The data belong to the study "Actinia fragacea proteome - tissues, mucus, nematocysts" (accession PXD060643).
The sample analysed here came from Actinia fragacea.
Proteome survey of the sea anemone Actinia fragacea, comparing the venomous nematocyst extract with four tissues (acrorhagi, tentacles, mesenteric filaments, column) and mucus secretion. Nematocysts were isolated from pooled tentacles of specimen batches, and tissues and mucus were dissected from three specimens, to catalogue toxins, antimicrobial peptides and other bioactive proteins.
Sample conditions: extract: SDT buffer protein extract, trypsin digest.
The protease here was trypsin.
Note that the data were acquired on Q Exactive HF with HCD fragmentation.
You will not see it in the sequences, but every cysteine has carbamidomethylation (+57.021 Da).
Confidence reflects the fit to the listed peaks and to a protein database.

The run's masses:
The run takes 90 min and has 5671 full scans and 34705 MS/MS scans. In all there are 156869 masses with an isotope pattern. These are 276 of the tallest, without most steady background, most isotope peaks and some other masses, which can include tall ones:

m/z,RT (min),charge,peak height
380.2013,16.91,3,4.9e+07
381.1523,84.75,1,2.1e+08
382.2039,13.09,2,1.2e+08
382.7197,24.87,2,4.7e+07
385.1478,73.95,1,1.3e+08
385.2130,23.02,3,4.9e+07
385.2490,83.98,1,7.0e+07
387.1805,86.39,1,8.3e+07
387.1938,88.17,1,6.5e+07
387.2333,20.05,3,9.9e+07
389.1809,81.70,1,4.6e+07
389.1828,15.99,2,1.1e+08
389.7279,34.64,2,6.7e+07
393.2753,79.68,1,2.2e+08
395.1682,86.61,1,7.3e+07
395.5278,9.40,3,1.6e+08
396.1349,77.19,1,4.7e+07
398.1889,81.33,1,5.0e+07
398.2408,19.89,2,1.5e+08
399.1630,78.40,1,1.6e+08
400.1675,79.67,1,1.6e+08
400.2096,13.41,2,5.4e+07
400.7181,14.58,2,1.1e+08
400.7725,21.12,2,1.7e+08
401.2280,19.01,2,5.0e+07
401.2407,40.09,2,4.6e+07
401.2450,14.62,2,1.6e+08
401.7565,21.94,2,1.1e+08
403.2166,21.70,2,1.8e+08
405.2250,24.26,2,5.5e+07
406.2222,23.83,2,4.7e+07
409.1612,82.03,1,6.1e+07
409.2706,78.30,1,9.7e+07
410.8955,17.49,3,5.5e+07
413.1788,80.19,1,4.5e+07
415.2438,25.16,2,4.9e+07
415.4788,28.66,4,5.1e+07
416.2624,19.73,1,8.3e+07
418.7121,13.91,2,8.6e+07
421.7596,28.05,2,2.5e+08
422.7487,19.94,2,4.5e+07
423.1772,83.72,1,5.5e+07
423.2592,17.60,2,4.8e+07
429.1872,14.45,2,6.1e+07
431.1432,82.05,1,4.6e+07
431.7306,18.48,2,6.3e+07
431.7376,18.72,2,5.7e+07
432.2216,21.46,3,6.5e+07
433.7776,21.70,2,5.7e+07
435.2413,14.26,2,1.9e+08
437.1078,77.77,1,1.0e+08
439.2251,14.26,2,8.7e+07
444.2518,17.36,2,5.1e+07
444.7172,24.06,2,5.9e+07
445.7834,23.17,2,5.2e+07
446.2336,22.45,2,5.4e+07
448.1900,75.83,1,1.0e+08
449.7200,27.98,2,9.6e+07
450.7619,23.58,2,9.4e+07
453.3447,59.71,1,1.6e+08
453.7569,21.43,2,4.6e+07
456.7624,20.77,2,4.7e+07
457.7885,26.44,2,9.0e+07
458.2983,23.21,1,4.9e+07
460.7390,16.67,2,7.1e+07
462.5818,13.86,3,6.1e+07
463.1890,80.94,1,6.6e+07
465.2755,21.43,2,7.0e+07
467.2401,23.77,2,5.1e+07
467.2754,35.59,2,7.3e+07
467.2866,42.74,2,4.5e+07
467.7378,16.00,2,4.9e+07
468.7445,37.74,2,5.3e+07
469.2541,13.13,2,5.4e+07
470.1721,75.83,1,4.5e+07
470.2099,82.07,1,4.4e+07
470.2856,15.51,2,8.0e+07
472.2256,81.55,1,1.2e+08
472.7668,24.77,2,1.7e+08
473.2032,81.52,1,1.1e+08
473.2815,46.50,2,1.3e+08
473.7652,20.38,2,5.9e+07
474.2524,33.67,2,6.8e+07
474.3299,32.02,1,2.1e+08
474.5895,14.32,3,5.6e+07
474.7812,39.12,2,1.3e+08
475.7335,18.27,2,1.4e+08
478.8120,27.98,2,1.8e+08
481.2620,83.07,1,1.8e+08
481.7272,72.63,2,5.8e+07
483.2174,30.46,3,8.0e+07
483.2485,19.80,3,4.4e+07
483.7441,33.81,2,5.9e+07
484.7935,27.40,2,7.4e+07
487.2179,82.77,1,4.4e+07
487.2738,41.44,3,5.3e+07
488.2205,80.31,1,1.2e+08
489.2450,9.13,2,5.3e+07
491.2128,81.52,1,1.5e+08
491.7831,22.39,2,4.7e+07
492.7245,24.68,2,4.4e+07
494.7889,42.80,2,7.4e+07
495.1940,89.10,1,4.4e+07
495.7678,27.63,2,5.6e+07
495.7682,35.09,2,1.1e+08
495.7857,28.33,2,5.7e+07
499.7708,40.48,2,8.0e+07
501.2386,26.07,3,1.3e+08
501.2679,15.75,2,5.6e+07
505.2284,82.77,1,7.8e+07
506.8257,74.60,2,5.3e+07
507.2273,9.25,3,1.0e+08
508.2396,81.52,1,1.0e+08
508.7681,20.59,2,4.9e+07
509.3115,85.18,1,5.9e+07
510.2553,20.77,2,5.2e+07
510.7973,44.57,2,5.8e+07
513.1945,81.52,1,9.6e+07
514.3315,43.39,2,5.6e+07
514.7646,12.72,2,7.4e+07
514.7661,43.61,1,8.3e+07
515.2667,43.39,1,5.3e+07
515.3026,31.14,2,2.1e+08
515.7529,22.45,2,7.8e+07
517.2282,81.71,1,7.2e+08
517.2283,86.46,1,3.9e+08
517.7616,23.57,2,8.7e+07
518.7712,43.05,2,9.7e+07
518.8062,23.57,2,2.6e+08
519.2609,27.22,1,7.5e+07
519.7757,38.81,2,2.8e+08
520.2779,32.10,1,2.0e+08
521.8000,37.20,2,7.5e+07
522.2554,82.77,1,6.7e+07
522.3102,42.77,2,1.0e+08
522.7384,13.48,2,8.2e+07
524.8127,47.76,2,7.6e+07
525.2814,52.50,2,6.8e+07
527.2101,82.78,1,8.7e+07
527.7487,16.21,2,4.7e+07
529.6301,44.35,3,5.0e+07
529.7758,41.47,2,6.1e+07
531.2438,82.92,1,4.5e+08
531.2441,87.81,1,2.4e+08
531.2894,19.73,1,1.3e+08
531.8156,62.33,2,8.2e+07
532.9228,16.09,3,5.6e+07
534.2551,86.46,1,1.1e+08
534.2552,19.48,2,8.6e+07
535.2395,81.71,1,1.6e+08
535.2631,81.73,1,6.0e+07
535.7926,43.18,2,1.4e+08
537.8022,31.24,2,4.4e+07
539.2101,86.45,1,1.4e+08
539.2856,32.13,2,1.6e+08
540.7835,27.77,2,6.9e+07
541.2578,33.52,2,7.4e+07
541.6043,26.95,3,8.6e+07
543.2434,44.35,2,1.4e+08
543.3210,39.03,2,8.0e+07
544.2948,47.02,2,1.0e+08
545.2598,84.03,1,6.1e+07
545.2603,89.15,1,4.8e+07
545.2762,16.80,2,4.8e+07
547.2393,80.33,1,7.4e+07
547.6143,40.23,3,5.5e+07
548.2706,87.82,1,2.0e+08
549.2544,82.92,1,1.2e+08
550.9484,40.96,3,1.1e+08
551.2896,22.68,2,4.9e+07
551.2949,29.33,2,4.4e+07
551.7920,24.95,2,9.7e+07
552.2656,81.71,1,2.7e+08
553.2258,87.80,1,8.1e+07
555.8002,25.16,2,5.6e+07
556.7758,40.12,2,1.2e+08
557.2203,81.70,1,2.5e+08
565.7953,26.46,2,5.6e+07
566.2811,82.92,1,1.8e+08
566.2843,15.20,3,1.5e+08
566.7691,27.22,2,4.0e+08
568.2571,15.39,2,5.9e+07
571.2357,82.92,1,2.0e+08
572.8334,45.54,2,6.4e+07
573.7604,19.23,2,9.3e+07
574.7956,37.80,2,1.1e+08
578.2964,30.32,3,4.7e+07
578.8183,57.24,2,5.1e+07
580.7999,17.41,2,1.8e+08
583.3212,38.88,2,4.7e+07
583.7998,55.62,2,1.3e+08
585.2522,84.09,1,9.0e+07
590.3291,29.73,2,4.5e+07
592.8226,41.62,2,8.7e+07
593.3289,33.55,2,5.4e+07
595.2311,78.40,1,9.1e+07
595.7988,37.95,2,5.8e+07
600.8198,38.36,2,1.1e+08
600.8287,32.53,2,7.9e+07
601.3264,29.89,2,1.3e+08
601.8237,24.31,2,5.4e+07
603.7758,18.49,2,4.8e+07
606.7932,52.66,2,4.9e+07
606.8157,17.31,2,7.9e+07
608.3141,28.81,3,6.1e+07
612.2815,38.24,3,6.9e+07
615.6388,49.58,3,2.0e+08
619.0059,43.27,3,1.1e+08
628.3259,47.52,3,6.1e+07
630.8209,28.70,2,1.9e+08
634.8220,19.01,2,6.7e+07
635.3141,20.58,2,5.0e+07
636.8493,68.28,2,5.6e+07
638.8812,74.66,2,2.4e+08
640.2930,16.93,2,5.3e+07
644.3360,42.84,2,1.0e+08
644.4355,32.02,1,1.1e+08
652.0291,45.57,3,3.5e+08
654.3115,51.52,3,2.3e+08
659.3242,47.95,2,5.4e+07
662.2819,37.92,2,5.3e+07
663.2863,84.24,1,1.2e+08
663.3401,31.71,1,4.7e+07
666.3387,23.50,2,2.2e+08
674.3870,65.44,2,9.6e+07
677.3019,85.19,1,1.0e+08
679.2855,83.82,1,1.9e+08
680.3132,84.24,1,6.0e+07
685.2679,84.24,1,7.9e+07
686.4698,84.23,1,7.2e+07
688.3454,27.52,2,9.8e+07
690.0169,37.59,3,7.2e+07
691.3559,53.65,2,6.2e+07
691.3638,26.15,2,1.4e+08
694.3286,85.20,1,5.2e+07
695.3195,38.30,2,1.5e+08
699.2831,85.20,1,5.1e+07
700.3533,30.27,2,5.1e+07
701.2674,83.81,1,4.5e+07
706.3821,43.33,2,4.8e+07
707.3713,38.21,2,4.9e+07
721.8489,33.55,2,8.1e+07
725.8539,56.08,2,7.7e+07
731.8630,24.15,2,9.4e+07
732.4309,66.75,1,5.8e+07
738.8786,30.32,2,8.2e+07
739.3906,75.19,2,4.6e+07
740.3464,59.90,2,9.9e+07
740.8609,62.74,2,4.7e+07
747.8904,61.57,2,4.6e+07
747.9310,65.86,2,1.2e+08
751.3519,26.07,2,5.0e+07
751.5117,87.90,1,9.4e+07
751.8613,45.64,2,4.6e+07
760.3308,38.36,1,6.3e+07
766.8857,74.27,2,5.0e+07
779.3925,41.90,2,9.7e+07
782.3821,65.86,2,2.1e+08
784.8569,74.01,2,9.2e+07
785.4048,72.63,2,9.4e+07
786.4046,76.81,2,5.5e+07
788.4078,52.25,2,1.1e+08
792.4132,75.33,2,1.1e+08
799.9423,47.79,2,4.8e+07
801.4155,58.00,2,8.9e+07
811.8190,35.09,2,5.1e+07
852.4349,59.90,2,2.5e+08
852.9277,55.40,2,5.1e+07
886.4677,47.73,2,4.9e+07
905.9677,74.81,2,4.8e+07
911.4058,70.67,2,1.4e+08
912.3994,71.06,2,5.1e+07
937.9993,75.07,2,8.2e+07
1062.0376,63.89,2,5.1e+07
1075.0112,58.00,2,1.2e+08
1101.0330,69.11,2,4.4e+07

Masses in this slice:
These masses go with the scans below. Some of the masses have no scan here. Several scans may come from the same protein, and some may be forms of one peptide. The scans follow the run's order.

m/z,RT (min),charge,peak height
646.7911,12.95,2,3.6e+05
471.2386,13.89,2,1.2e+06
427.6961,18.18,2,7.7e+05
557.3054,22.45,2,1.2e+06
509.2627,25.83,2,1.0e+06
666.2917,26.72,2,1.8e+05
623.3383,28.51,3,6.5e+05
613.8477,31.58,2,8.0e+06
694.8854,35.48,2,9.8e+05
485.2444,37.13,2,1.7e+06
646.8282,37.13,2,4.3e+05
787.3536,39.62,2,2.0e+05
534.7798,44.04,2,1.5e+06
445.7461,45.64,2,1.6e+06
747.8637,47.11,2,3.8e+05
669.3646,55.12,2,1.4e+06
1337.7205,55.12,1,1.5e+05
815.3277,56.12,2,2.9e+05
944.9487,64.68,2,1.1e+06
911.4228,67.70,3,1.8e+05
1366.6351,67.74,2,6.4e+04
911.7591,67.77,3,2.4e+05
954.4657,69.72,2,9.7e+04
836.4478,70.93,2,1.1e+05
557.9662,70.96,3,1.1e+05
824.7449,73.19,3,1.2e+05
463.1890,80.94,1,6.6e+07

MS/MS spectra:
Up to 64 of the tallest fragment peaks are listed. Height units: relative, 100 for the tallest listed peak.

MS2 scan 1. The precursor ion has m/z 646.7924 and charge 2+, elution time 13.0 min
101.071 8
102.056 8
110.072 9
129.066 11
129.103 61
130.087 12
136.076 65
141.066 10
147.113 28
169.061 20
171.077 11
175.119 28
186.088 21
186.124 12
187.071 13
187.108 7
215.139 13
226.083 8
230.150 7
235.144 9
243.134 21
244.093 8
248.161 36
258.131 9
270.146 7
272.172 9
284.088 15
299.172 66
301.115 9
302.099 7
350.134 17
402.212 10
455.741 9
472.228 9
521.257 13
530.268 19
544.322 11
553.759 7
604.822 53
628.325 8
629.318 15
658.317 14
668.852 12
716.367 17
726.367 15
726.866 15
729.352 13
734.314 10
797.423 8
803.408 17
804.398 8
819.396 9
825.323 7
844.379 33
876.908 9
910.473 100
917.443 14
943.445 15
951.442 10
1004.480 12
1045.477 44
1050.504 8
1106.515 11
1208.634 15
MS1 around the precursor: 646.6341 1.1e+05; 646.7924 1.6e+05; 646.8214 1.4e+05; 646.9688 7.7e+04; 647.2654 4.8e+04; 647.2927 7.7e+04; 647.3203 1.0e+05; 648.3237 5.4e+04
Interpreted peaks:
mz,ion
147.113,y1 +K
521.257,y5
658.317,y6 +H
729.352,y7 +A
844.379,y8 +D
943.445,y9 +V
472.228,y9^2
1106.515,y10 +Y
553.759,y10^2
187.071,b2 +AD
350.134,b3 +Y
129.103,y1-18
130.087,y1-17
169.061,b2-18
110.072,immonium H
136.076,immonium Y
Candidate: ADYVDAHGTTDK (confidence 95%)

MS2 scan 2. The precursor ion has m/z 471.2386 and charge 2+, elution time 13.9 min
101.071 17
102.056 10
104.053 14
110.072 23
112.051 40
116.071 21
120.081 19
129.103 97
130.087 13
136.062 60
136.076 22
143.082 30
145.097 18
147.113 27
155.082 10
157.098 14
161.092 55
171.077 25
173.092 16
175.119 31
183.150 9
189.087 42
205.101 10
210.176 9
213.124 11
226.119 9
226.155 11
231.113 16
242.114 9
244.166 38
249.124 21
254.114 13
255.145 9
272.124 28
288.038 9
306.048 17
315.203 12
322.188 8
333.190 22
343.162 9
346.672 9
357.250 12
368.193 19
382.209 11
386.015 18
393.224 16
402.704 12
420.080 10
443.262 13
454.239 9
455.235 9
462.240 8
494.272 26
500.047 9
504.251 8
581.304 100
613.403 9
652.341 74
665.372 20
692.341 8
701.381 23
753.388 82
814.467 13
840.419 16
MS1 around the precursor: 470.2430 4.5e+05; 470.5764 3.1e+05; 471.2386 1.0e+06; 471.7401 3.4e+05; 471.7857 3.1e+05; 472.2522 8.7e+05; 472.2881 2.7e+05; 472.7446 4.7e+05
Interpreted peaks:
mz,ion
175.119,y1 +R
322.188,y2 +F
393.224,y3 +A
494.272,y4 +T
581.304,y5 +S
652.341,y6 +A
753.388,y7 +T
840.419,y8 +S
189.087,b2 +TS
368.193,y7-18^2
171.077,b2-18
272.124,b3-18
343.162,b4-18
161.092,a2
120.081,immonium F
Candidate: TSTASTAFR (confidence 99%)

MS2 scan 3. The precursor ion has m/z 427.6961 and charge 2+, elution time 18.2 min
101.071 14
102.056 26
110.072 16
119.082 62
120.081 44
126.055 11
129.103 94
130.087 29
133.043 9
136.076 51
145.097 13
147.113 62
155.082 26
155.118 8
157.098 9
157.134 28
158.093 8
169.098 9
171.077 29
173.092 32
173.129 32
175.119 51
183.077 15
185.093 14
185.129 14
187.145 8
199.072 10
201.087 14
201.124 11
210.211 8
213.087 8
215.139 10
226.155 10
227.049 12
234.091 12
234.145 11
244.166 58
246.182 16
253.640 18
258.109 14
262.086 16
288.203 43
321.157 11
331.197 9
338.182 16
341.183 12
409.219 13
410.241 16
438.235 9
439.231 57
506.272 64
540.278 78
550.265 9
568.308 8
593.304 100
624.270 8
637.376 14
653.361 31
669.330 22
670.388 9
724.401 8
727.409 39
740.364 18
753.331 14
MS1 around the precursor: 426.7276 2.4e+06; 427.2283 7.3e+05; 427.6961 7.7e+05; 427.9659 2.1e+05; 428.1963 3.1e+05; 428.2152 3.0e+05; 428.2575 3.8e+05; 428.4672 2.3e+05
Interpreted peaks:
mz,ion
175.119,y1 +R
409.219,y3 +FS
506.272,y4 +P
253.640,y4^2
593.304,y5 +S
753.331,y6 +C
262.086,b2 +TC
158.093,y1-17
234.091,a2
120.081,immonium F
133.043,immonium C(cam)
Candidate: TCSPFSR (confidence 95%)

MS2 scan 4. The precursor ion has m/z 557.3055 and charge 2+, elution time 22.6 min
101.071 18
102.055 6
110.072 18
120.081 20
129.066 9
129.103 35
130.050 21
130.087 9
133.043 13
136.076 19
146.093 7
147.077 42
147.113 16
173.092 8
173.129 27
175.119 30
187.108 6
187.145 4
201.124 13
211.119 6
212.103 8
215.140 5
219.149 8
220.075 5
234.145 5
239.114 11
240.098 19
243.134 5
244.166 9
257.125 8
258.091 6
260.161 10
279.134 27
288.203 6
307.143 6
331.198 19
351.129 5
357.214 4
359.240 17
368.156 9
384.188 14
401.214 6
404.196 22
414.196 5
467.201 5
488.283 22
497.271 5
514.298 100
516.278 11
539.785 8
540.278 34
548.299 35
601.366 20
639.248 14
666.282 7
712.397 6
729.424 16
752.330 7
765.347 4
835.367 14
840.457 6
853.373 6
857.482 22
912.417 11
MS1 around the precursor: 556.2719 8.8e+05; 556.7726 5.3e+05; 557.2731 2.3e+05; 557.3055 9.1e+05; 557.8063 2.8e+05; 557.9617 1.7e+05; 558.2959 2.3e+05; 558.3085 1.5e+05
Interpreted peaks:
mz,ion
175.119,y1 +R
288.203,y2 +L
359.240,y3 +A
488.283,y4 +E
601.366,y5 +L
729.424,y6 +Q
857.482,y7 +Q
257.125,b2 +QQ
712.397,y6-17
840.457,y7-17
239.114,b2-18
240.098,b2-17
368.156,b3-17
101.071,a1
548.299,parent-18^2
102.055,immonium E
Candidate: QQQQLEALR (confidence 99%)

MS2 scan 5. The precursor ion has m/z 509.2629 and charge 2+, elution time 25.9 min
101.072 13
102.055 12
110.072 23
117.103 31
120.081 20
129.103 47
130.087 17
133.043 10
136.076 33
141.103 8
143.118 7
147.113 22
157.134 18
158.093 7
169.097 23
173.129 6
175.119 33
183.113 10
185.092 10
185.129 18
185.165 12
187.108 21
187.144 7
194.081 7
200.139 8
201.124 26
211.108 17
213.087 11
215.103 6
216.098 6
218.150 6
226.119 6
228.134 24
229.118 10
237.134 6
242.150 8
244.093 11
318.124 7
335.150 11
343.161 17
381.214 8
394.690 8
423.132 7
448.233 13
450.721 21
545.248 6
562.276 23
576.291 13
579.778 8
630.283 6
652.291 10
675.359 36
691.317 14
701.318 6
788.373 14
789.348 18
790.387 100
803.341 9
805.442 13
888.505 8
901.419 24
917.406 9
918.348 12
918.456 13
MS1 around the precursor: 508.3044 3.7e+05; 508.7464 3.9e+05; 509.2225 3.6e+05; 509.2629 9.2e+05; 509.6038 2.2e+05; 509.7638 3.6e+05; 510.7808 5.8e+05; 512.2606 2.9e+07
Interpreted peaks:
mz,ion
175.119,y1 +R
335.150,y2 +C
448.233,y3 +L
562.276,y4 +N
675.359,y5 +L
790.387,y6 +D
228.134,b2 +VQ
343.161,b3 +D
158.093,y1-17
318.124,y2-17
545.248,y4-17
901.419,y7-17
450.721,y7-18^2
211.108,b2-17
200.139,a2
101.072,immonium Q
133.043,immonium C(cam)
Candidate: VQDLNLCR (confidence 99%)

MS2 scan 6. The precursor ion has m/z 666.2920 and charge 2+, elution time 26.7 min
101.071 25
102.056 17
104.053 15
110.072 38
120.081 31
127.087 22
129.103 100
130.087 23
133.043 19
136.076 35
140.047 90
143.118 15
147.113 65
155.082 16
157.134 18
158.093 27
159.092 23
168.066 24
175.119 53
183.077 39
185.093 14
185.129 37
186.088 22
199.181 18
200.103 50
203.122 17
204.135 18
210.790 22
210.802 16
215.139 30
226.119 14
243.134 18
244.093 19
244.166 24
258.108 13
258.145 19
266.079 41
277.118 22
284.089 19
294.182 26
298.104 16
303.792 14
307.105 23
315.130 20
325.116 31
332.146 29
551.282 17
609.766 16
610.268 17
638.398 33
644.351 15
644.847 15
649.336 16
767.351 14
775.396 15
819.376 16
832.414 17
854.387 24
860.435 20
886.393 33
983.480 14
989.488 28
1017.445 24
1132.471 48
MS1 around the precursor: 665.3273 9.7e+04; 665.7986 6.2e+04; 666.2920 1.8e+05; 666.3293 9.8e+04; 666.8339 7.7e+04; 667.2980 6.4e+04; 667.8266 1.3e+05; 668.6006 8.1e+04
Interpreted peaks:
mz,ion
147.113,y1 +K
551.282,y4 +FEQ
767.351,y6 +TD
854.387,y7 +S
1017.445,y8 +Y
1132.471,y9 +D
200.103,b2 +AQ
315.130,b3 +D
129.103,y1-18
130.087,y1-17
258.145,y2-17
183.077,b2-17
298.104,b3-17
101.071,immonium Q
102.056,immonium E
120.081,immonium F
136.076,immonium Y
Candidate: AQDYSTDFEQK (confidence 99%)

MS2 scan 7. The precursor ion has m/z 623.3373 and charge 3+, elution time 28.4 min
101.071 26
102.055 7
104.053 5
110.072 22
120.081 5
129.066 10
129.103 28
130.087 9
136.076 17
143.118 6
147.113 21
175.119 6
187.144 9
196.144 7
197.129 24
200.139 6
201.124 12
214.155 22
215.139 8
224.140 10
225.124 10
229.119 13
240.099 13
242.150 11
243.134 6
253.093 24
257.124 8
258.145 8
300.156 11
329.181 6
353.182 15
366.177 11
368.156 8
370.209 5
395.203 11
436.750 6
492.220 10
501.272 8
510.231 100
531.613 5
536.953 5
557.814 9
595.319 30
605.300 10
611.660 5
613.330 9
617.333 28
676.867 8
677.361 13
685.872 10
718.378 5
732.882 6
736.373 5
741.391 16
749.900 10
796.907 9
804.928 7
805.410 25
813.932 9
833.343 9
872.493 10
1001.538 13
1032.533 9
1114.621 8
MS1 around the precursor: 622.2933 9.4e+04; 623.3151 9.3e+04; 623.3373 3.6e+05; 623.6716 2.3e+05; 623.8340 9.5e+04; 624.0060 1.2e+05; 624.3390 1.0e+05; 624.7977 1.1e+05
Interpreted peaks:
mz,ion
147.113,y1 +K
872.493,y7
436.750,y7^2
1001.538,y8 +E
501.272,y8^2
1114.621,y9 +L
557.814,y9^2
685.872,y11^2 +QQ
749.900,y12^2 +Q
813.932,y13^2 +Q
242.150,b2 +QL
370.209,b3 +Q
129.103,y1-18
130.087,y1-17
258.145,y2-17
613.330,y10-17^2
676.867,y11-18^2
677.361,y11-17^2
741.391,y12-17^2
804.928,y13-18^2
805.410,y13-17^2
224.140,b2-18
225.124,b2-17
353.182,b3-17
736.373,b6-18
101.071,a1
214.155,a2
617.333,parent-18^3
215.139,internal LE-28
243.134,internal LE
257.124,internal QQ
102.055,immonium E
Candidate: QLQQQQLEALREQQK (confidence 99%)

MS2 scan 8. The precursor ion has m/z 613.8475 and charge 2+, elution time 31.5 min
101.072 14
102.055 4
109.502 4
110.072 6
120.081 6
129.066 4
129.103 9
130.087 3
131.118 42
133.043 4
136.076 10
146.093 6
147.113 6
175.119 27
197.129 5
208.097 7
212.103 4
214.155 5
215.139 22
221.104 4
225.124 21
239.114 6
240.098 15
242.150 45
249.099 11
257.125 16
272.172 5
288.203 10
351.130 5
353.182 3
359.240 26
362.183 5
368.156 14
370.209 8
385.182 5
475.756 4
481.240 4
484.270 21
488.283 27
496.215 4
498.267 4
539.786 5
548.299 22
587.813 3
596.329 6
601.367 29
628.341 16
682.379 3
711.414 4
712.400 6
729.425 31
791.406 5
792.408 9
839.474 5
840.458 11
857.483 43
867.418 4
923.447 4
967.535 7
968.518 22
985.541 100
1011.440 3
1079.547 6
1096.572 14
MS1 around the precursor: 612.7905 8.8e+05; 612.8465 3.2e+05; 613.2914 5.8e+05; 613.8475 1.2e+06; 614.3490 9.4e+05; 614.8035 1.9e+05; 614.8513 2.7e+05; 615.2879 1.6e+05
Against scan 4, the neutral mass is about 113.08 Da heavier. Shared peaks include that scan's y1, y2, y3, y4, y5, y6 and y7. Moved by the same mass: that scan's b2 to 370.209 (b3 here).
Interpreted peaks:
mz,ion
175.119,y1 +R
288.203,y2 +L
359.240,y3 +A
488.283,y4 +E
601.367,y5 +L
729.425,y6 +Q
857.483,y7 +Q
985.541,y8 +Q
242.150,b2 +LQ
370.209,b3 +Q
498.267,b4 +Q
711.414,y6-18
712.400,y6-17
839.474,y7-18
840.458,y7-17
967.535,y8-18
968.518,y8-17
484.270,y8-18^2
1096.572,y9-17
548.299,y9-18^2
225.124,b2-17
353.182,b3-17
481.240,b4-17
214.155,a2
257.125,internal QQ
385.182,internal QQQ
101.072,immonium Q
102.055,immonium E
Candidate: LQQQQLEALR (confidence 99%)

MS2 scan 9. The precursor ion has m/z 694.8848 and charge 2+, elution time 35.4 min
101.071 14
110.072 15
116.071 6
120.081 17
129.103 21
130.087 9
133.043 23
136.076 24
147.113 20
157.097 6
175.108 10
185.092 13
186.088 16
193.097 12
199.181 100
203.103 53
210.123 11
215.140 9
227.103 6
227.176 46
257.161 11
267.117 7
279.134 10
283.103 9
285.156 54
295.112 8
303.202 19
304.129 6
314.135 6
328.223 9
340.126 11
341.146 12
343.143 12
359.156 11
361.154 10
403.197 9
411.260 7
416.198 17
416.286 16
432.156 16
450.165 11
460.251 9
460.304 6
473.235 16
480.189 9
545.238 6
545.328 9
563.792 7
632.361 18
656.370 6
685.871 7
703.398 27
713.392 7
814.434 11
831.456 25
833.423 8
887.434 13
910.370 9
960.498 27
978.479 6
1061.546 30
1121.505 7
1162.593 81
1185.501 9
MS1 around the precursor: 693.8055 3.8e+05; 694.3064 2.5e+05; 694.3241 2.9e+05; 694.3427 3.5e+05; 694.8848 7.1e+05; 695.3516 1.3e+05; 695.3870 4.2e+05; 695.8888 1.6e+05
Interpreted peaks:
mz,ion
147.113,y1 +K
303.202,y3 +GV
416.286,y4 +I
545.328,y5 +E
632.361,y6 +S
703.398,y7 +A
831.456,y8 +Q
960.498,y9 +E
1061.546,y10 +T
1162.593,y11 +T
227.176,b2 +II
328.223,b3 +T
129.103,y1-18
130.087,y1-17
814.434,y8-17
411.260,b4-18
199.181,a2
157.097,internal GV
175.108,internal TT-28
185.092,internal TT-18
203.103,internal TT
215.140,internal IT
341.146,internal TEQ-18
359.156,internal TEQ
101.071,immonium Q
Candidate: IITTEQASEIGVK (confidence 99%)

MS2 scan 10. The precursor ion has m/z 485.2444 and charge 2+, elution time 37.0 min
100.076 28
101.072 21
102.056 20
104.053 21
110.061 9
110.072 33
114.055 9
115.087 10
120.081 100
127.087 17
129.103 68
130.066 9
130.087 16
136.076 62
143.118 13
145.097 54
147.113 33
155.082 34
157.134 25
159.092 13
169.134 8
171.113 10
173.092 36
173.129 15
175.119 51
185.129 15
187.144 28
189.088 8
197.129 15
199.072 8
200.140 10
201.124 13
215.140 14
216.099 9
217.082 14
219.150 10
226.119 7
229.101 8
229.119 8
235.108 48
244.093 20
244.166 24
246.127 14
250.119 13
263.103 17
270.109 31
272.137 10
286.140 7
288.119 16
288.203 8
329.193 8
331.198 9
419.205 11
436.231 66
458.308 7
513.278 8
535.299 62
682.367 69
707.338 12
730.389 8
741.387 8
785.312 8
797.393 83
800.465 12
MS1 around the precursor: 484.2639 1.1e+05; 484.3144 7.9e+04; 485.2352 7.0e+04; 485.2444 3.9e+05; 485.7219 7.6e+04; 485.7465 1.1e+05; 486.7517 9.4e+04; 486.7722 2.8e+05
Interpreted peaks:
mz,ion
175.119,y1 +R
436.231,y3 +FN
535.299,y4 +V
682.367,y5 +F
797.393,y6 +D
173.092,b2 +AT
288.119,b3 +D
272.137,y2-17
419.205,y3-17
155.082,b2-18
270.109,b3-18
145.097,a2
189.088,internal TD-28
199.072,internal TD-18
217.082,internal TD
235.108,internal DF-28
263.103,internal DF
120.081,immonium F
Candidate: ATDFVFNR (confidence 99%)

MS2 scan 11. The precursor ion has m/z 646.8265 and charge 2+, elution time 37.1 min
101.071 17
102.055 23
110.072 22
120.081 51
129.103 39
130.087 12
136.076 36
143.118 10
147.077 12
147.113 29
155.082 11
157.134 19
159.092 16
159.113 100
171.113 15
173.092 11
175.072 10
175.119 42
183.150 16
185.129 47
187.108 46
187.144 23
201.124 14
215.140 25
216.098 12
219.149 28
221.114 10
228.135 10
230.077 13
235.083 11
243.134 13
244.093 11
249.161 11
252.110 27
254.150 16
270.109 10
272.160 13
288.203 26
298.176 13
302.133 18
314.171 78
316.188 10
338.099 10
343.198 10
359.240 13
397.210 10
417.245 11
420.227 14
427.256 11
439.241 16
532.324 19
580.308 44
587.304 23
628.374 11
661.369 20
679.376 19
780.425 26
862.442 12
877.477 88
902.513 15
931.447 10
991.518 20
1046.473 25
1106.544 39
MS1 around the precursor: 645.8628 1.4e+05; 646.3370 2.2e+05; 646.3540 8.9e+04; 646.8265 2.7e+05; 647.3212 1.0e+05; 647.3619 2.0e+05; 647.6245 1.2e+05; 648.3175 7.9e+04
Interpreted peaks:
mz,ion
175.119,y1 +R
288.203,y2 +I
417.245,y3 +E
580.308,y4 +Y
679.376,y5 +V
780.425,y6 +T
877.477,y7 +P
439.241,y7^2
991.518,y8 +N
1106.544,y9 +D
187.108,b2 +SV
302.133,b3 +D
661.369,y5-18
159.113,a2
298.176,internal PTV
102.055,immonium E
136.076,immonium Y
Candidate: SVDNPTVYEIR (confidence 99%)

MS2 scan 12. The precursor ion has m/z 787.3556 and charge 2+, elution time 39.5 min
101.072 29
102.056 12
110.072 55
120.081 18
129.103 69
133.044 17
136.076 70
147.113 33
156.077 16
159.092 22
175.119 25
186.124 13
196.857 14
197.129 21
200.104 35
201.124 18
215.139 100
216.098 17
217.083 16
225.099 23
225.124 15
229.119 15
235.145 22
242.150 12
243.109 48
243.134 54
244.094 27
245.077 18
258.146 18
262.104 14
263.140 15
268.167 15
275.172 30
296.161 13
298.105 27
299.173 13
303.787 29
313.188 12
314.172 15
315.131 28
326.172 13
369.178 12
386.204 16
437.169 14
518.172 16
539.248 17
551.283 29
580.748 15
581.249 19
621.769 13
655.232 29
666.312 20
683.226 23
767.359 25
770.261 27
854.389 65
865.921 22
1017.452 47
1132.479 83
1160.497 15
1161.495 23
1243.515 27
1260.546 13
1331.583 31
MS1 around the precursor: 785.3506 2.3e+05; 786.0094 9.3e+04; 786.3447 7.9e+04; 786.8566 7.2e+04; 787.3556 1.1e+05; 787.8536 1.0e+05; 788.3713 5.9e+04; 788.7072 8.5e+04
Against scan 6, this peptide measures about 242.13 Da heavier. Recurring here: scan 6's y1, y4, y6, y7, y8 and y9.
Interpreted peaks:
mz,ion
147.113,y1 +K
275.172,y2 +Q
551.283,y4 +FE
666.312,y5 +D
767.359,y6 +T
854.389,y7 +S
1017.452,y8 +Y
1132.479,y9 +D
1260.546,y10 +Q
1331.583,y11 +A
243.134,b2 +EL
314.172,b3 +A
129.103,y1-18
258.146,y2-17
386.204,y3-18
1243.515,y10-17
621.769,y10-18^2
225.124,b2-18
296.161,b3-18
539.248,b5-18
102.056,a1
215.139,a2
200.104,internal AQ
216.098,internal QD-28
217.083,internal TD
244.094,internal QD
313.188,internal LAQ
315.131,internal AQD
101.072,immonium Q
120.081,immonium F
136.076,immonium Y
Candidate: ELAQDYSTDFEQK (confidence 99%)

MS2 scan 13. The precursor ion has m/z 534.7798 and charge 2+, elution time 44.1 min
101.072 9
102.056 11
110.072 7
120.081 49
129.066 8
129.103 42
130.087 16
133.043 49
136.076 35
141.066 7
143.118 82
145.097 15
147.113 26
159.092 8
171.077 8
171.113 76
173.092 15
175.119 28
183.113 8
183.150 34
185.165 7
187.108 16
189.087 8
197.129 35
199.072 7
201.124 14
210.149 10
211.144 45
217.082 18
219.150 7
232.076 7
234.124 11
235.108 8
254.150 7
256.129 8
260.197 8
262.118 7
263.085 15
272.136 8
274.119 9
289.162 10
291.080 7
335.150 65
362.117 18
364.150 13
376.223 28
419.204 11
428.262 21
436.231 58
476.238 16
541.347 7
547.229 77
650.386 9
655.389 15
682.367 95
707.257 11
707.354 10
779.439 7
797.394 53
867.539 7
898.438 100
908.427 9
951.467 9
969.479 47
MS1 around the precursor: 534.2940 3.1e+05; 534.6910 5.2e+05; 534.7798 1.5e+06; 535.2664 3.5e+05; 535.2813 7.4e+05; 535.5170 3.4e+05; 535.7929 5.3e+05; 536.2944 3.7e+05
Relative to scan 10, this peptide measures about 99.07 Da heavier. Shared peaks include scan 10's y1, y3, y5 and y6.
Interpreted peaks:
mz,ion
175.119,y1 +R
289.162,y2 +N
436.231,y3 +F
682.367,y5 +FV
797.394,y6 +D
898.438,y7 +T
969.479,y8 +A
171.113,b2 +VA
272.136,y2-17
419.204,y3-17
951.467,y8-18
476.238,y8-18^2
254.150,b3-18
143.118,a2
145.097,internal AT-28
173.092,internal AT
189.087,internal TD-28
199.072,internal TD-18
217.082,internal TD
234.124,internal FN-28
262.118,internal FN
364.150,internal TDF
120.081,immonium F
Candidate: VATDFVFNR (confidence 99%)

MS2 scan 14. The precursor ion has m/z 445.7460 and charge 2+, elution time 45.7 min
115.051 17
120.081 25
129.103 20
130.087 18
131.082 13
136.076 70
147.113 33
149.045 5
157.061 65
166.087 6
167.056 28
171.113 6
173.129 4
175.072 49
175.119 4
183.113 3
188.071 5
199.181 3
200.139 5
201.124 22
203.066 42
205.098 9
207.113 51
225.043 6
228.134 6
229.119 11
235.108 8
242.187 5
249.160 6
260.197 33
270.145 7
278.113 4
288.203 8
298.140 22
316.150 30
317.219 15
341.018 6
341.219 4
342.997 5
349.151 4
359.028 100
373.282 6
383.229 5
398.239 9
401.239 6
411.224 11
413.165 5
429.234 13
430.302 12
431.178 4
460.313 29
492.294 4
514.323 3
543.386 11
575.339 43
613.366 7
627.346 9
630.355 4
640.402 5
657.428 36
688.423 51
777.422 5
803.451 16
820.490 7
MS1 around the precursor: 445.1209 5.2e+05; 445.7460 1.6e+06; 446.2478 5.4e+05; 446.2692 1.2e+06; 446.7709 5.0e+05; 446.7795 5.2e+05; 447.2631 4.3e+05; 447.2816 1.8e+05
Interpreted peaks:
mz,ion
147.113,y1 +K
260.197,y2 +L
373.282,y3 +L
460.313,y4 +S
575.339,y5 +D
688.423,y6 +L
803.451,y7 +D
203.066,b2 +SD
316.150,b3 +L
431.178,b4 +D
129.103,y1-18
130.087,y1-17
242.187,y2-18
298.140,b3-18
413.165,b4-18
175.072,a2
429.234,internal LDSL
Candidate: SDLDSLLK (confidence 99%)

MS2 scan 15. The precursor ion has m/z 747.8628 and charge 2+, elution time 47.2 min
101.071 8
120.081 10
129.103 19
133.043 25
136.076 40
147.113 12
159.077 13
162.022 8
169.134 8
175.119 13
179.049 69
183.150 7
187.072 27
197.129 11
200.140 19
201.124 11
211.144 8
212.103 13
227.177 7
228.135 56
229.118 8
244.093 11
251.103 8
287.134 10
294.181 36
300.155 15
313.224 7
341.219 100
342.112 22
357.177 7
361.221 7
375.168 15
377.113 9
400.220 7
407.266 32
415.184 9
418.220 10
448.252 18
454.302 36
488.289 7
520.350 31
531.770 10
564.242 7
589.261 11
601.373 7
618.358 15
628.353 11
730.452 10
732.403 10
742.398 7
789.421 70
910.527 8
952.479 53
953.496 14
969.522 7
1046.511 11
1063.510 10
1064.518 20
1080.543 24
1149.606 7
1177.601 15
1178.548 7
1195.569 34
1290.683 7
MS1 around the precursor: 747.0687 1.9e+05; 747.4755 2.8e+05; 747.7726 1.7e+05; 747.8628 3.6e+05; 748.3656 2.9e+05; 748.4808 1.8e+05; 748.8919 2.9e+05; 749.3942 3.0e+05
Interpreted peaks:
mz,ion
175.119,y1 +R
361.221,y3 +SV
448.252,y4 +S
618.358,y6 +GL
732.403,y7 +N
789.421,y8 +G
952.479,y9 +Y
1080.543,y10 +Q
1195.569,y11 +D
187.072,b2 +DA
300.155,b3 +L
415.184,b4 +D
1063.510,y10-17
531.770,y10-18^2
1178.548,y11-17
159.077,a2
357.177,internal LDQ
101.071,immonium Q
136.076,immonium Y
Candidate: DALDQYGNGLSSVR (confidence 99%)

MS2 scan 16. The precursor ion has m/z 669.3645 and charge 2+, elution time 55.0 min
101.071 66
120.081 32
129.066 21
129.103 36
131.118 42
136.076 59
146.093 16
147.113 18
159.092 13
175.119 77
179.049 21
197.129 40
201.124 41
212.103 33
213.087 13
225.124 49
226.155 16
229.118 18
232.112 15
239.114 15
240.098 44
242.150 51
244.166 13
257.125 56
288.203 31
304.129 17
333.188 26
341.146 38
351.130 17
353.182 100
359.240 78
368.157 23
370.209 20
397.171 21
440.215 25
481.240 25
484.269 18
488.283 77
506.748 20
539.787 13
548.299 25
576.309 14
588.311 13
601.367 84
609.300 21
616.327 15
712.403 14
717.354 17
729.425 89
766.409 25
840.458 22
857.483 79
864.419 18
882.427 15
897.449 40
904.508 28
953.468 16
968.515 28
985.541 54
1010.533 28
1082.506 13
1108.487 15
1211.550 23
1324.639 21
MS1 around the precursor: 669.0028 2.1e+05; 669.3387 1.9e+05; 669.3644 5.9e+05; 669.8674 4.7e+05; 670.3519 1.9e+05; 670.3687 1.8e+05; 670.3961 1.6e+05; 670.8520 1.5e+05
Compared with scan 8, the neutral mass is about 111.03 Da heavier. Recurring here: scan 8's y1, y2, y3, y4, y5, y6, y7 and y8. Shifted by that mass: scan 8's b2 to 353.182 (b3 here), b3 to 481.240 (b4 here), b4 to 609.300 (b5 here).
Interpreted peaks:
mz,ion
175.119,y1 +R
288.203,y2 +L
359.240,y3 +A
488.283,y4 +E
601.367,y5 +L
729.425,y6 +Q
857.483,y7 +Q
985.541,y8 +Q
225.124,b2 +[Gln->pyro-Glu]-QL
353.182,b3 +Q
481.240,b4 +Q
609.300,b5 +Q
712.403,y6-17
840.458,y7-17
968.515,y8-17
484.269,y8-18^2
548.299,y9-18^2
197.129,a2
242.150,internal LQ
257.125,internal QQ
370.209,internal LQQ
101.071,immonium Q
Candidate: [Gln->pyro-Glu]-QLQQQQLEALR (confidence 99%)

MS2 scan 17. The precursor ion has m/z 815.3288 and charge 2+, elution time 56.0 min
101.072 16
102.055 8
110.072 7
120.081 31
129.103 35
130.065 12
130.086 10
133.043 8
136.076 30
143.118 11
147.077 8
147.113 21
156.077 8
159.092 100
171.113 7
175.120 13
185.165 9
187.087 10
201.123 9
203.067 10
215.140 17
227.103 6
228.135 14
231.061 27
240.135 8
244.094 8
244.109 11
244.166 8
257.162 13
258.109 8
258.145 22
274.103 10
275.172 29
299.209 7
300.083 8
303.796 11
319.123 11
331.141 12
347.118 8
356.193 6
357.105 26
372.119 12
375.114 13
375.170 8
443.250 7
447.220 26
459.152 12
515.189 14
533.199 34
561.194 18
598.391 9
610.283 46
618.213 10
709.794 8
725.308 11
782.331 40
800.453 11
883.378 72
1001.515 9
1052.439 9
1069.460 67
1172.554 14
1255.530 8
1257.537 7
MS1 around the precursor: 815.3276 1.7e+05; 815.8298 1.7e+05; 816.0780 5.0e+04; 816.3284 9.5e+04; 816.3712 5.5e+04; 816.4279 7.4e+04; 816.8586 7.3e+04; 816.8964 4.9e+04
Interpreted peaks:
mz,ion
147.113,y1 +K
275.172,y2 +Q
447.220,y4 +GD
610.283,y5 +Y
725.308,y6 +D
782.331,y7 +G
883.378,y8 +T
1069.460,y9 +W
1255.530,y10 +W
231.061,b2 +DD
375.114,b4 +SG
561.194,b5 +W
129.103,y1-18
130.086,y1-17
257.162,y2-18
258.145,y2-17
1052.439,y9-17
300.083,b3-18
357.105,b4-18
203.067,a2
347.118,a4
533.199,a5
244.094,internal DQ
244.109,internal GW
274.103,internal TGD
331.141,internal SGW
101.072,immonium Q
136.076,immonium Y
159.092,immonium W
Candidate: DDSGWWTGDYGDQK (confidence 99%)

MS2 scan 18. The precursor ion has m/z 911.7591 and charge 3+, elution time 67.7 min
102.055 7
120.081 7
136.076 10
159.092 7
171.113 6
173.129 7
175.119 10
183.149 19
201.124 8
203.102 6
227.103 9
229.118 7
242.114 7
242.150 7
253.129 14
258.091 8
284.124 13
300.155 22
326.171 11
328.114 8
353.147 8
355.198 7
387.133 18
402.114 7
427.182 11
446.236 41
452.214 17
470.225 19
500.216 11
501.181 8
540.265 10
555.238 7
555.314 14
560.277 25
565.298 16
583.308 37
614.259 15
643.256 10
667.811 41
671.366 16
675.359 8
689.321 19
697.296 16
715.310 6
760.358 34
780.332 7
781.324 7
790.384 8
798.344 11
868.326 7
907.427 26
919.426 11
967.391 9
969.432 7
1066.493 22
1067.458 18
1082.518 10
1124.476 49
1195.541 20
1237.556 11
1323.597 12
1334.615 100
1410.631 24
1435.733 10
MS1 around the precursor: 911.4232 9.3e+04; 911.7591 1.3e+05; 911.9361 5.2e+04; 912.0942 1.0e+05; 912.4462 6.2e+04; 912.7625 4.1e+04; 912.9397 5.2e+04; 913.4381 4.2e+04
Interpreted peaks:
mz,ion
175.119,y1 +R
446.236,y4 +PSS
560.277,y5 +N
689.321,y6 +E
760.358,y7 +A
907.427,y8 +F
1067.458,y9 +C
1124.476,y10 +G
1237.556,y11 +L
1334.615,y12 +P
667.811,y12^2
201.124,b2 +LS
355.198,b4 +GP
583.308,b6 +EV
969.432,b9 +PCE
1082.518,b10 +L
565.298,b6-18
173.129,a2
555.314,a6
171.113,internal LG
203.102,internal TT
227.103,internal PE
229.118,internal EV
242.114,internal SGP
258.091,internal PC
284.124,internal GPE
300.155,internal TTP
326.171,internal PEV
387.133,internal PCE
500.216,internal PCEL
102.055,immonium E
120.081,immonium F
Candidate: LSGPEVPCELN[Deamidated]TTPLGCFAENPSSR (confidence 45%); or LSGPEVPCELNTTPLGCFAENPSSR as its M+1 isotope (confidence 40%)
Either deamidation, or the instrument picked a heavier isotope.

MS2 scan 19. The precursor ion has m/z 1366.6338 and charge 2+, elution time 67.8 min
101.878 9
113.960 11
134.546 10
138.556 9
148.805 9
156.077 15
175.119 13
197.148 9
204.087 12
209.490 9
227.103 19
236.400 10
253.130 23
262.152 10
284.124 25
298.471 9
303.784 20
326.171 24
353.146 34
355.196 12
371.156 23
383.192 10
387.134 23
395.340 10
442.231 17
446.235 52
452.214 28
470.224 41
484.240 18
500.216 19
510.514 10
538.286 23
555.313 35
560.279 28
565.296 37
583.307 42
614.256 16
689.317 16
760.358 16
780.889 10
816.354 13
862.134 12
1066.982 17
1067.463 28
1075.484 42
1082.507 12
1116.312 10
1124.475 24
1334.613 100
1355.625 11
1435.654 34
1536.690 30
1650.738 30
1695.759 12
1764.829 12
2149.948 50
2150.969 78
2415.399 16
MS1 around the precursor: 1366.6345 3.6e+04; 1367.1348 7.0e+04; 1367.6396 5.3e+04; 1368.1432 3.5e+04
Interpreted peaks:
mz,ion
175.119,y1 +R
262.152,y2 +S
446.235,y4 +PS
560.279,y5 +N
689.317,y6 +E
760.358,y7 +A
1067.463,y9 +CF
1124.475,y10 +G
1334.613,y12 +PL
1435.654,y13 +T
1536.690,y14 +T
1650.738,y15 +N
2149.948,y19
1075.484,y19^2
355.196,b4
484.240,b5 +E
583.307,b6 +V
1082.507,b10
1066.982,y19-17^2
565.296,b6-18
555.313,a6
227.103,internal PE
284.124,internal GPE
326.171,internal PEV
371.156,internal SGPE
383.192,internal GPEV
387.134,internal PCE
500.216,internal PCEL
614.256,internal PCELN
Candidate: LSGPEVPCELNTTPLGCFAENPSSR (confidence 99%)

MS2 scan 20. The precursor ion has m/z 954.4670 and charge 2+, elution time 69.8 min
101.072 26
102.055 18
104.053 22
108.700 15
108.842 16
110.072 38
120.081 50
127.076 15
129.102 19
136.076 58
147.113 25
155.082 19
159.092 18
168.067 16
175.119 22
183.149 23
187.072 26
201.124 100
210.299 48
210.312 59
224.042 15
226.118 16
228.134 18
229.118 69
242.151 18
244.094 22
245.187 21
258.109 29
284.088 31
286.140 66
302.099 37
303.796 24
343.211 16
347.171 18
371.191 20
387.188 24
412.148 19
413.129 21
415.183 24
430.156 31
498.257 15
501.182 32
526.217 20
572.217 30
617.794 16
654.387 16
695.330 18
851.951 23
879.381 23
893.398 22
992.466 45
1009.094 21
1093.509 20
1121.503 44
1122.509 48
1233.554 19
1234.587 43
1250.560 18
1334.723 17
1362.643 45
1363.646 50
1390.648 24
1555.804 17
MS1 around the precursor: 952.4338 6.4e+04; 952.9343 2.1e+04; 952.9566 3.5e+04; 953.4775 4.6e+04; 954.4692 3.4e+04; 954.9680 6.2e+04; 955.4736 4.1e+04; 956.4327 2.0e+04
Interpreted peaks:
mz,ion
245.187,y2 +LL
229.118,b2 +DI
286.140,b3 +G
415.183,b4 +E
879.381,b8
992.466,b9 +I
1121.503,b10 +E
1234.587,b11 +L
617.794,b11^2
1362.643,b12 +Q
201.124,a2
387.188,a4
1093.509,a10
284.088,internal EGD-18
302.099,internal EGD
371.191,internal ELQ
430.156,internal QEGD
101.072,immonium Q
102.055,immonium E
110.072,immonium H
1122.509,b10 isotope
1363.646,b12 isotope
Candidate: DIGEPTHEIELQEGDLL (confidence 99%)

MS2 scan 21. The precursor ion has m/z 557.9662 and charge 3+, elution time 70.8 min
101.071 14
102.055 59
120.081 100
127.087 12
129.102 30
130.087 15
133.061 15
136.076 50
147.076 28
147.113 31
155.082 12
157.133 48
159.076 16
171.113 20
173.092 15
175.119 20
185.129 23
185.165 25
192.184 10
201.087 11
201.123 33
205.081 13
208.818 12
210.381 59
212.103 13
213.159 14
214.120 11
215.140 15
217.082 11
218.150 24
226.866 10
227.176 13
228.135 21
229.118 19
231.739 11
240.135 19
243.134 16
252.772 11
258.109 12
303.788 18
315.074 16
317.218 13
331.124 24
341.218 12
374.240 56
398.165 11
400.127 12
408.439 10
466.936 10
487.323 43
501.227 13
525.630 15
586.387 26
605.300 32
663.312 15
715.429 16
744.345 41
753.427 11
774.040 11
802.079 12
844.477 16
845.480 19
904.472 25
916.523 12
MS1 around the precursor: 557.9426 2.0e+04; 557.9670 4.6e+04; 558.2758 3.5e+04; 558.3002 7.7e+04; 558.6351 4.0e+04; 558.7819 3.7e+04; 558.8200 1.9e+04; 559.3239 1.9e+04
Interpreted peaks:
mz,ion
147.113,y1 +K
218.150,y2 +A
317.218,y3 +V
374.240,y4 +G
487.323,y5 +I
586.387,y6 +V
715.429,y7 +E
844.477,y8 +E
159.076,b2 +GT
129.102,y1-18
130.087,y1-17
201.123,y2-17
240.135,b3-18
228.135,internal GVA
341.218,internal IGVA
101.071,immonium Q
102.055,immonium E
Candidate: GTVQEEIAEEVIGVAK (confidence 99%)

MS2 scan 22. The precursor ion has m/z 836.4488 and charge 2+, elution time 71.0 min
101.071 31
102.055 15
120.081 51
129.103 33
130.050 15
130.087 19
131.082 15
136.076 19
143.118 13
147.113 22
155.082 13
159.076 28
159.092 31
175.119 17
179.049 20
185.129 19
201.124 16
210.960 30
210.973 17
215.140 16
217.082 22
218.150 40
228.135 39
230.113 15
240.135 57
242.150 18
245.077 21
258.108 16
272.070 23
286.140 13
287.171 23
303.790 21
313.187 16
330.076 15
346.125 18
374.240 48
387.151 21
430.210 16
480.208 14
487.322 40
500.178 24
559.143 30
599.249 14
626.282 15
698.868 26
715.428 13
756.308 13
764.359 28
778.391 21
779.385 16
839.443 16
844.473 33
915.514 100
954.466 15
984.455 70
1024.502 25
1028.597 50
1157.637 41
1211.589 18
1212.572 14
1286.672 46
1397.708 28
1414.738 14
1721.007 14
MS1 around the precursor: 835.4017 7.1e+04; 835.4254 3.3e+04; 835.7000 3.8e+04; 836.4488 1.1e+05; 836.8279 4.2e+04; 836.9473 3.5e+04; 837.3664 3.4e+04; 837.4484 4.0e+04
The same neutral mass as scan 21, at another charge and at about the same time. Recurring here: that scan's b2, y1, y2, y4, y5, y7 and y8.
Interpreted peaks:
mz,ion
147.113,y1 +K
218.150,y2 +A
374.240,y4 +GV
487.322,y5 +I
715.428,y7 +EV
844.473,y8 +E
915.514,y9 +A
1028.597,y10 +I
1157.637,y11 +E
1286.672,y12 +E
1414.738,y13 +Q
159.076,b2 +GT
129.103,y1-18
130.087,y1-17
201.124,y2-17
1397.708,y13-17
698.868,y13-18^2
240.135,b3-18
626.282,b6-18
131.082,a2
185.129,internal IA
228.135,internal VQ
230.113,internal QE-28
258.108,internal QE
387.151,internal QEE
101.071,immonium Q
102.055,immonium E
Candidate: GTVQEEIAEEVIGVAK (confidence 99%)

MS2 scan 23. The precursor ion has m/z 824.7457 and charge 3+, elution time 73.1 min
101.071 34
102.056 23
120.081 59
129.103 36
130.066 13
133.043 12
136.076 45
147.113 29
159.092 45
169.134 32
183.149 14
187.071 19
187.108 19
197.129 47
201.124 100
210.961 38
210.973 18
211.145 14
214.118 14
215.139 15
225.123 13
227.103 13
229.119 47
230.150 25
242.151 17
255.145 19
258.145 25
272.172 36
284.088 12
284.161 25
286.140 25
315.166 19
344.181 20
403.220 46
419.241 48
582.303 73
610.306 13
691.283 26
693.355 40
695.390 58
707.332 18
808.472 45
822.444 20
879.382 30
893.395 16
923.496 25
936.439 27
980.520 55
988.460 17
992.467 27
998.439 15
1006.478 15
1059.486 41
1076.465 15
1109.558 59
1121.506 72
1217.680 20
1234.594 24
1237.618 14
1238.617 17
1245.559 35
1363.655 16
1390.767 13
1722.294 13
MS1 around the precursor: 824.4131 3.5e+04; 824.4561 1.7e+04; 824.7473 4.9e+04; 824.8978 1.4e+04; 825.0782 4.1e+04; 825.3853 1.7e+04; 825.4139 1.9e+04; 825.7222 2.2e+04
Interpreted peaks:
mz,ion
272.172,y2 +PR
419.241,y3 +F
582.303,y4 +Y
695.390,y5 +L
808.472,y6 +L
923.496,y7 +D
980.520,y8 +G
1109.558,y9 +E
1237.618,y10 +Q
229.119,b2 +DI
286.140,b3 +G
879.382,b8
992.467,b9 +I
1121.506,b10 +E
1234.594,b11 +L
255.145,y2-17
610.306,y10-18^2
201.124,a2
258.145,a3
187.071,internal GE
227.103,internal EP
242.151,internal LQ
707.332,internal PTHEIE
101.071,immonium Q
102.056,immonium E
120.081,immonium F
136.076,immonium Y
1238.617,y10 isotope
Candidate: DIGEPTHEIELQEGDLLYFPR as its M+1 isotope (confidence 99%)

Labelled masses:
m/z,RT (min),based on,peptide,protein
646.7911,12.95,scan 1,ADYVDAHGTTDK,Bifunctional lysine-specific demethylase and histidyl-hydroxylase (A0A6P8IYR4)
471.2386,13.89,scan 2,TSTASTAFR,"2-amino-3-ketobutyrate coenzyme A ligase, mitochondrial (A0A6P8J2K4)"
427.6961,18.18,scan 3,TCSPFSR,Uncharacterized protein LOC116287487 isoform X1 (A0A6P8H3J9)
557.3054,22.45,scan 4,QQQQLEALR,ATP synthase F1 subunit epsilon (A0A6P8I3I4)
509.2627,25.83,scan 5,VQDLNLCR,Bifunctional lysine-specific demethylase and histidyl-hydroxylase (A0A6P8IYR4)
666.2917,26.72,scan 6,AQDYSTDFEQK,Bifunctional lysine-specific demethylase and histidyl-hydroxylase (A0A6P8IYR4)
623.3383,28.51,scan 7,QLQQQQLEALREQQK,ATP synthase F1 subunit epsilon (A0A6P8I3I4)
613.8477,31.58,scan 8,LQQQQLEALR,ATP synthase F1 subunit epsilon (A0A6P8I3I4)
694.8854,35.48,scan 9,IITTEQASEIGVK,"2-amino-3-ketobutyrate coenzyme A ligase, mitochondrial (A0A6P8J2K4)"
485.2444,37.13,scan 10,ATDFVFNR,Bifunctional lysine-specific demethylase and histidyl-hydroxylase (A0A6P8IYR4)
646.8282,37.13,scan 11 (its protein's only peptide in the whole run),SVDNPTVYEIR,Signal recognition particle 19 kDa protein-like (A0A6P8J9I0) (rests on one peptide)
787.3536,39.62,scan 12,ELAQDYSTDFEQK,Bifunctional lysine-specific demethylase and histidyl-hydroxylase (A0A6P8IYR4)
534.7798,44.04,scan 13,VATDFVFNR,Bifunctional lysine-specific demethylase and histidyl-hydroxylase (A0A6P8IYR4)
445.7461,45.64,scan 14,SDLDSLLK,Bifunctional lysine-specific demethylase and histidyl-hydroxylase (A0A6P8IYR4)
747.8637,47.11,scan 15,DALDQYGNGLSSVR,"2-amino-3-ketobutyrate coenzyme A ligase, mitochondrial (A0A6P8J2K4)"
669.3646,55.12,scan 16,[Gln->pyro-Glu]-QLQQQQLEALR,ATP synthase F1 subunit epsilon (A0A6P8I3I4)
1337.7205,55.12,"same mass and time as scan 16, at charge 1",[Gln->pyro-Glu]-QLQQQQLEALR,ATP synthase F1 subunit epsilon (A0A6P8I3I4)
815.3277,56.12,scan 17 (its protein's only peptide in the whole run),DDSGWWTGDYGDQK,Phosphoinositide phospholipase C (A0A6P8HYY3) (rests on one peptide)
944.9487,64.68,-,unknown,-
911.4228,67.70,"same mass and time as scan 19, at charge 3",LSGPEVPCELNTTPLGCFAENPSSR,Uncharacterized protein LOC116287487 isoform X1 (A0A6P8H3J9)
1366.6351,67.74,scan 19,LSGPEVPCELNTTPLGCFAENPSSR,Uncharacterized protein LOC116287487 isoform X1 (A0A6P8H3J9)
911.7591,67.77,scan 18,LSGPEVPCELN[Deamidated]TTPLGCFAENPSSR (uncertain),Uncharacterized protein LOC116287487 isoform X1 (A0A6P8H3J9)
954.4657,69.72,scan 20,DIGEPTHEIELQEGDLL,Bifunctional lysine-specific demethylase and histidyl-hydroxylase (A0A6P8IYR4)
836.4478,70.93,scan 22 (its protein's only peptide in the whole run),GTVQEEIAEEVIGVAK,phytanoyl-CoA dioxygenase (A0A6P8J5X1) (rests on one peptide)
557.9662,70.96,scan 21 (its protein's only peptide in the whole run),GTVQEEIAEEVIGVAK,phytanoyl-CoA dioxygenase (A0A6P8J5X1) (rests on one peptide)
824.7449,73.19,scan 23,DIGEPTHEIELQEGDLLYFPR as its M+1 isotope,Bifunctional lysine-specific demethylase and histidyl-hydroxylase (A0A6P8IYR4)
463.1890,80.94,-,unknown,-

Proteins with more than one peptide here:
- Scans 1, 5, 6, 10, 12, 13, 14, 20 and 23: 9 peptides of Bifunctional lysine-specific demethylase and histidyl-hydroxylase (LOC116305330, A0A6P8IYR4, Actinia tenebrosa). These scans cover residues 84-91, 98-105, 207-240 and 331-351 of its 666 residues.
- Scans 2, 9 and 15: 3 peptides of 2-amino-3-ketobutyrate coenzyme A ligase, mitochondrial (LOC116306389, A0A6P8J2K4, Actinia tenebrosa). These scans cover residues 23-31, 52-64 and 93-106 of its 424 residues.
- Scans 3, 18 and 19: 2 peptides of Uncharacterized protein LOC116287487 isoform X1 (LOC116287487, A0A6P8H3J9, Actinia tenebrosa). These scans cover residues 129-135 and 278-302 of its 432 residues.
- Scans 4, 7, 8 and 16: 4 peptides of ATP synthase F1 subunit epsilon (LOC116298165, A0A6P8I3I4, Actinia tenebrosa). These scans cover residues 71-85 of its 129 residues.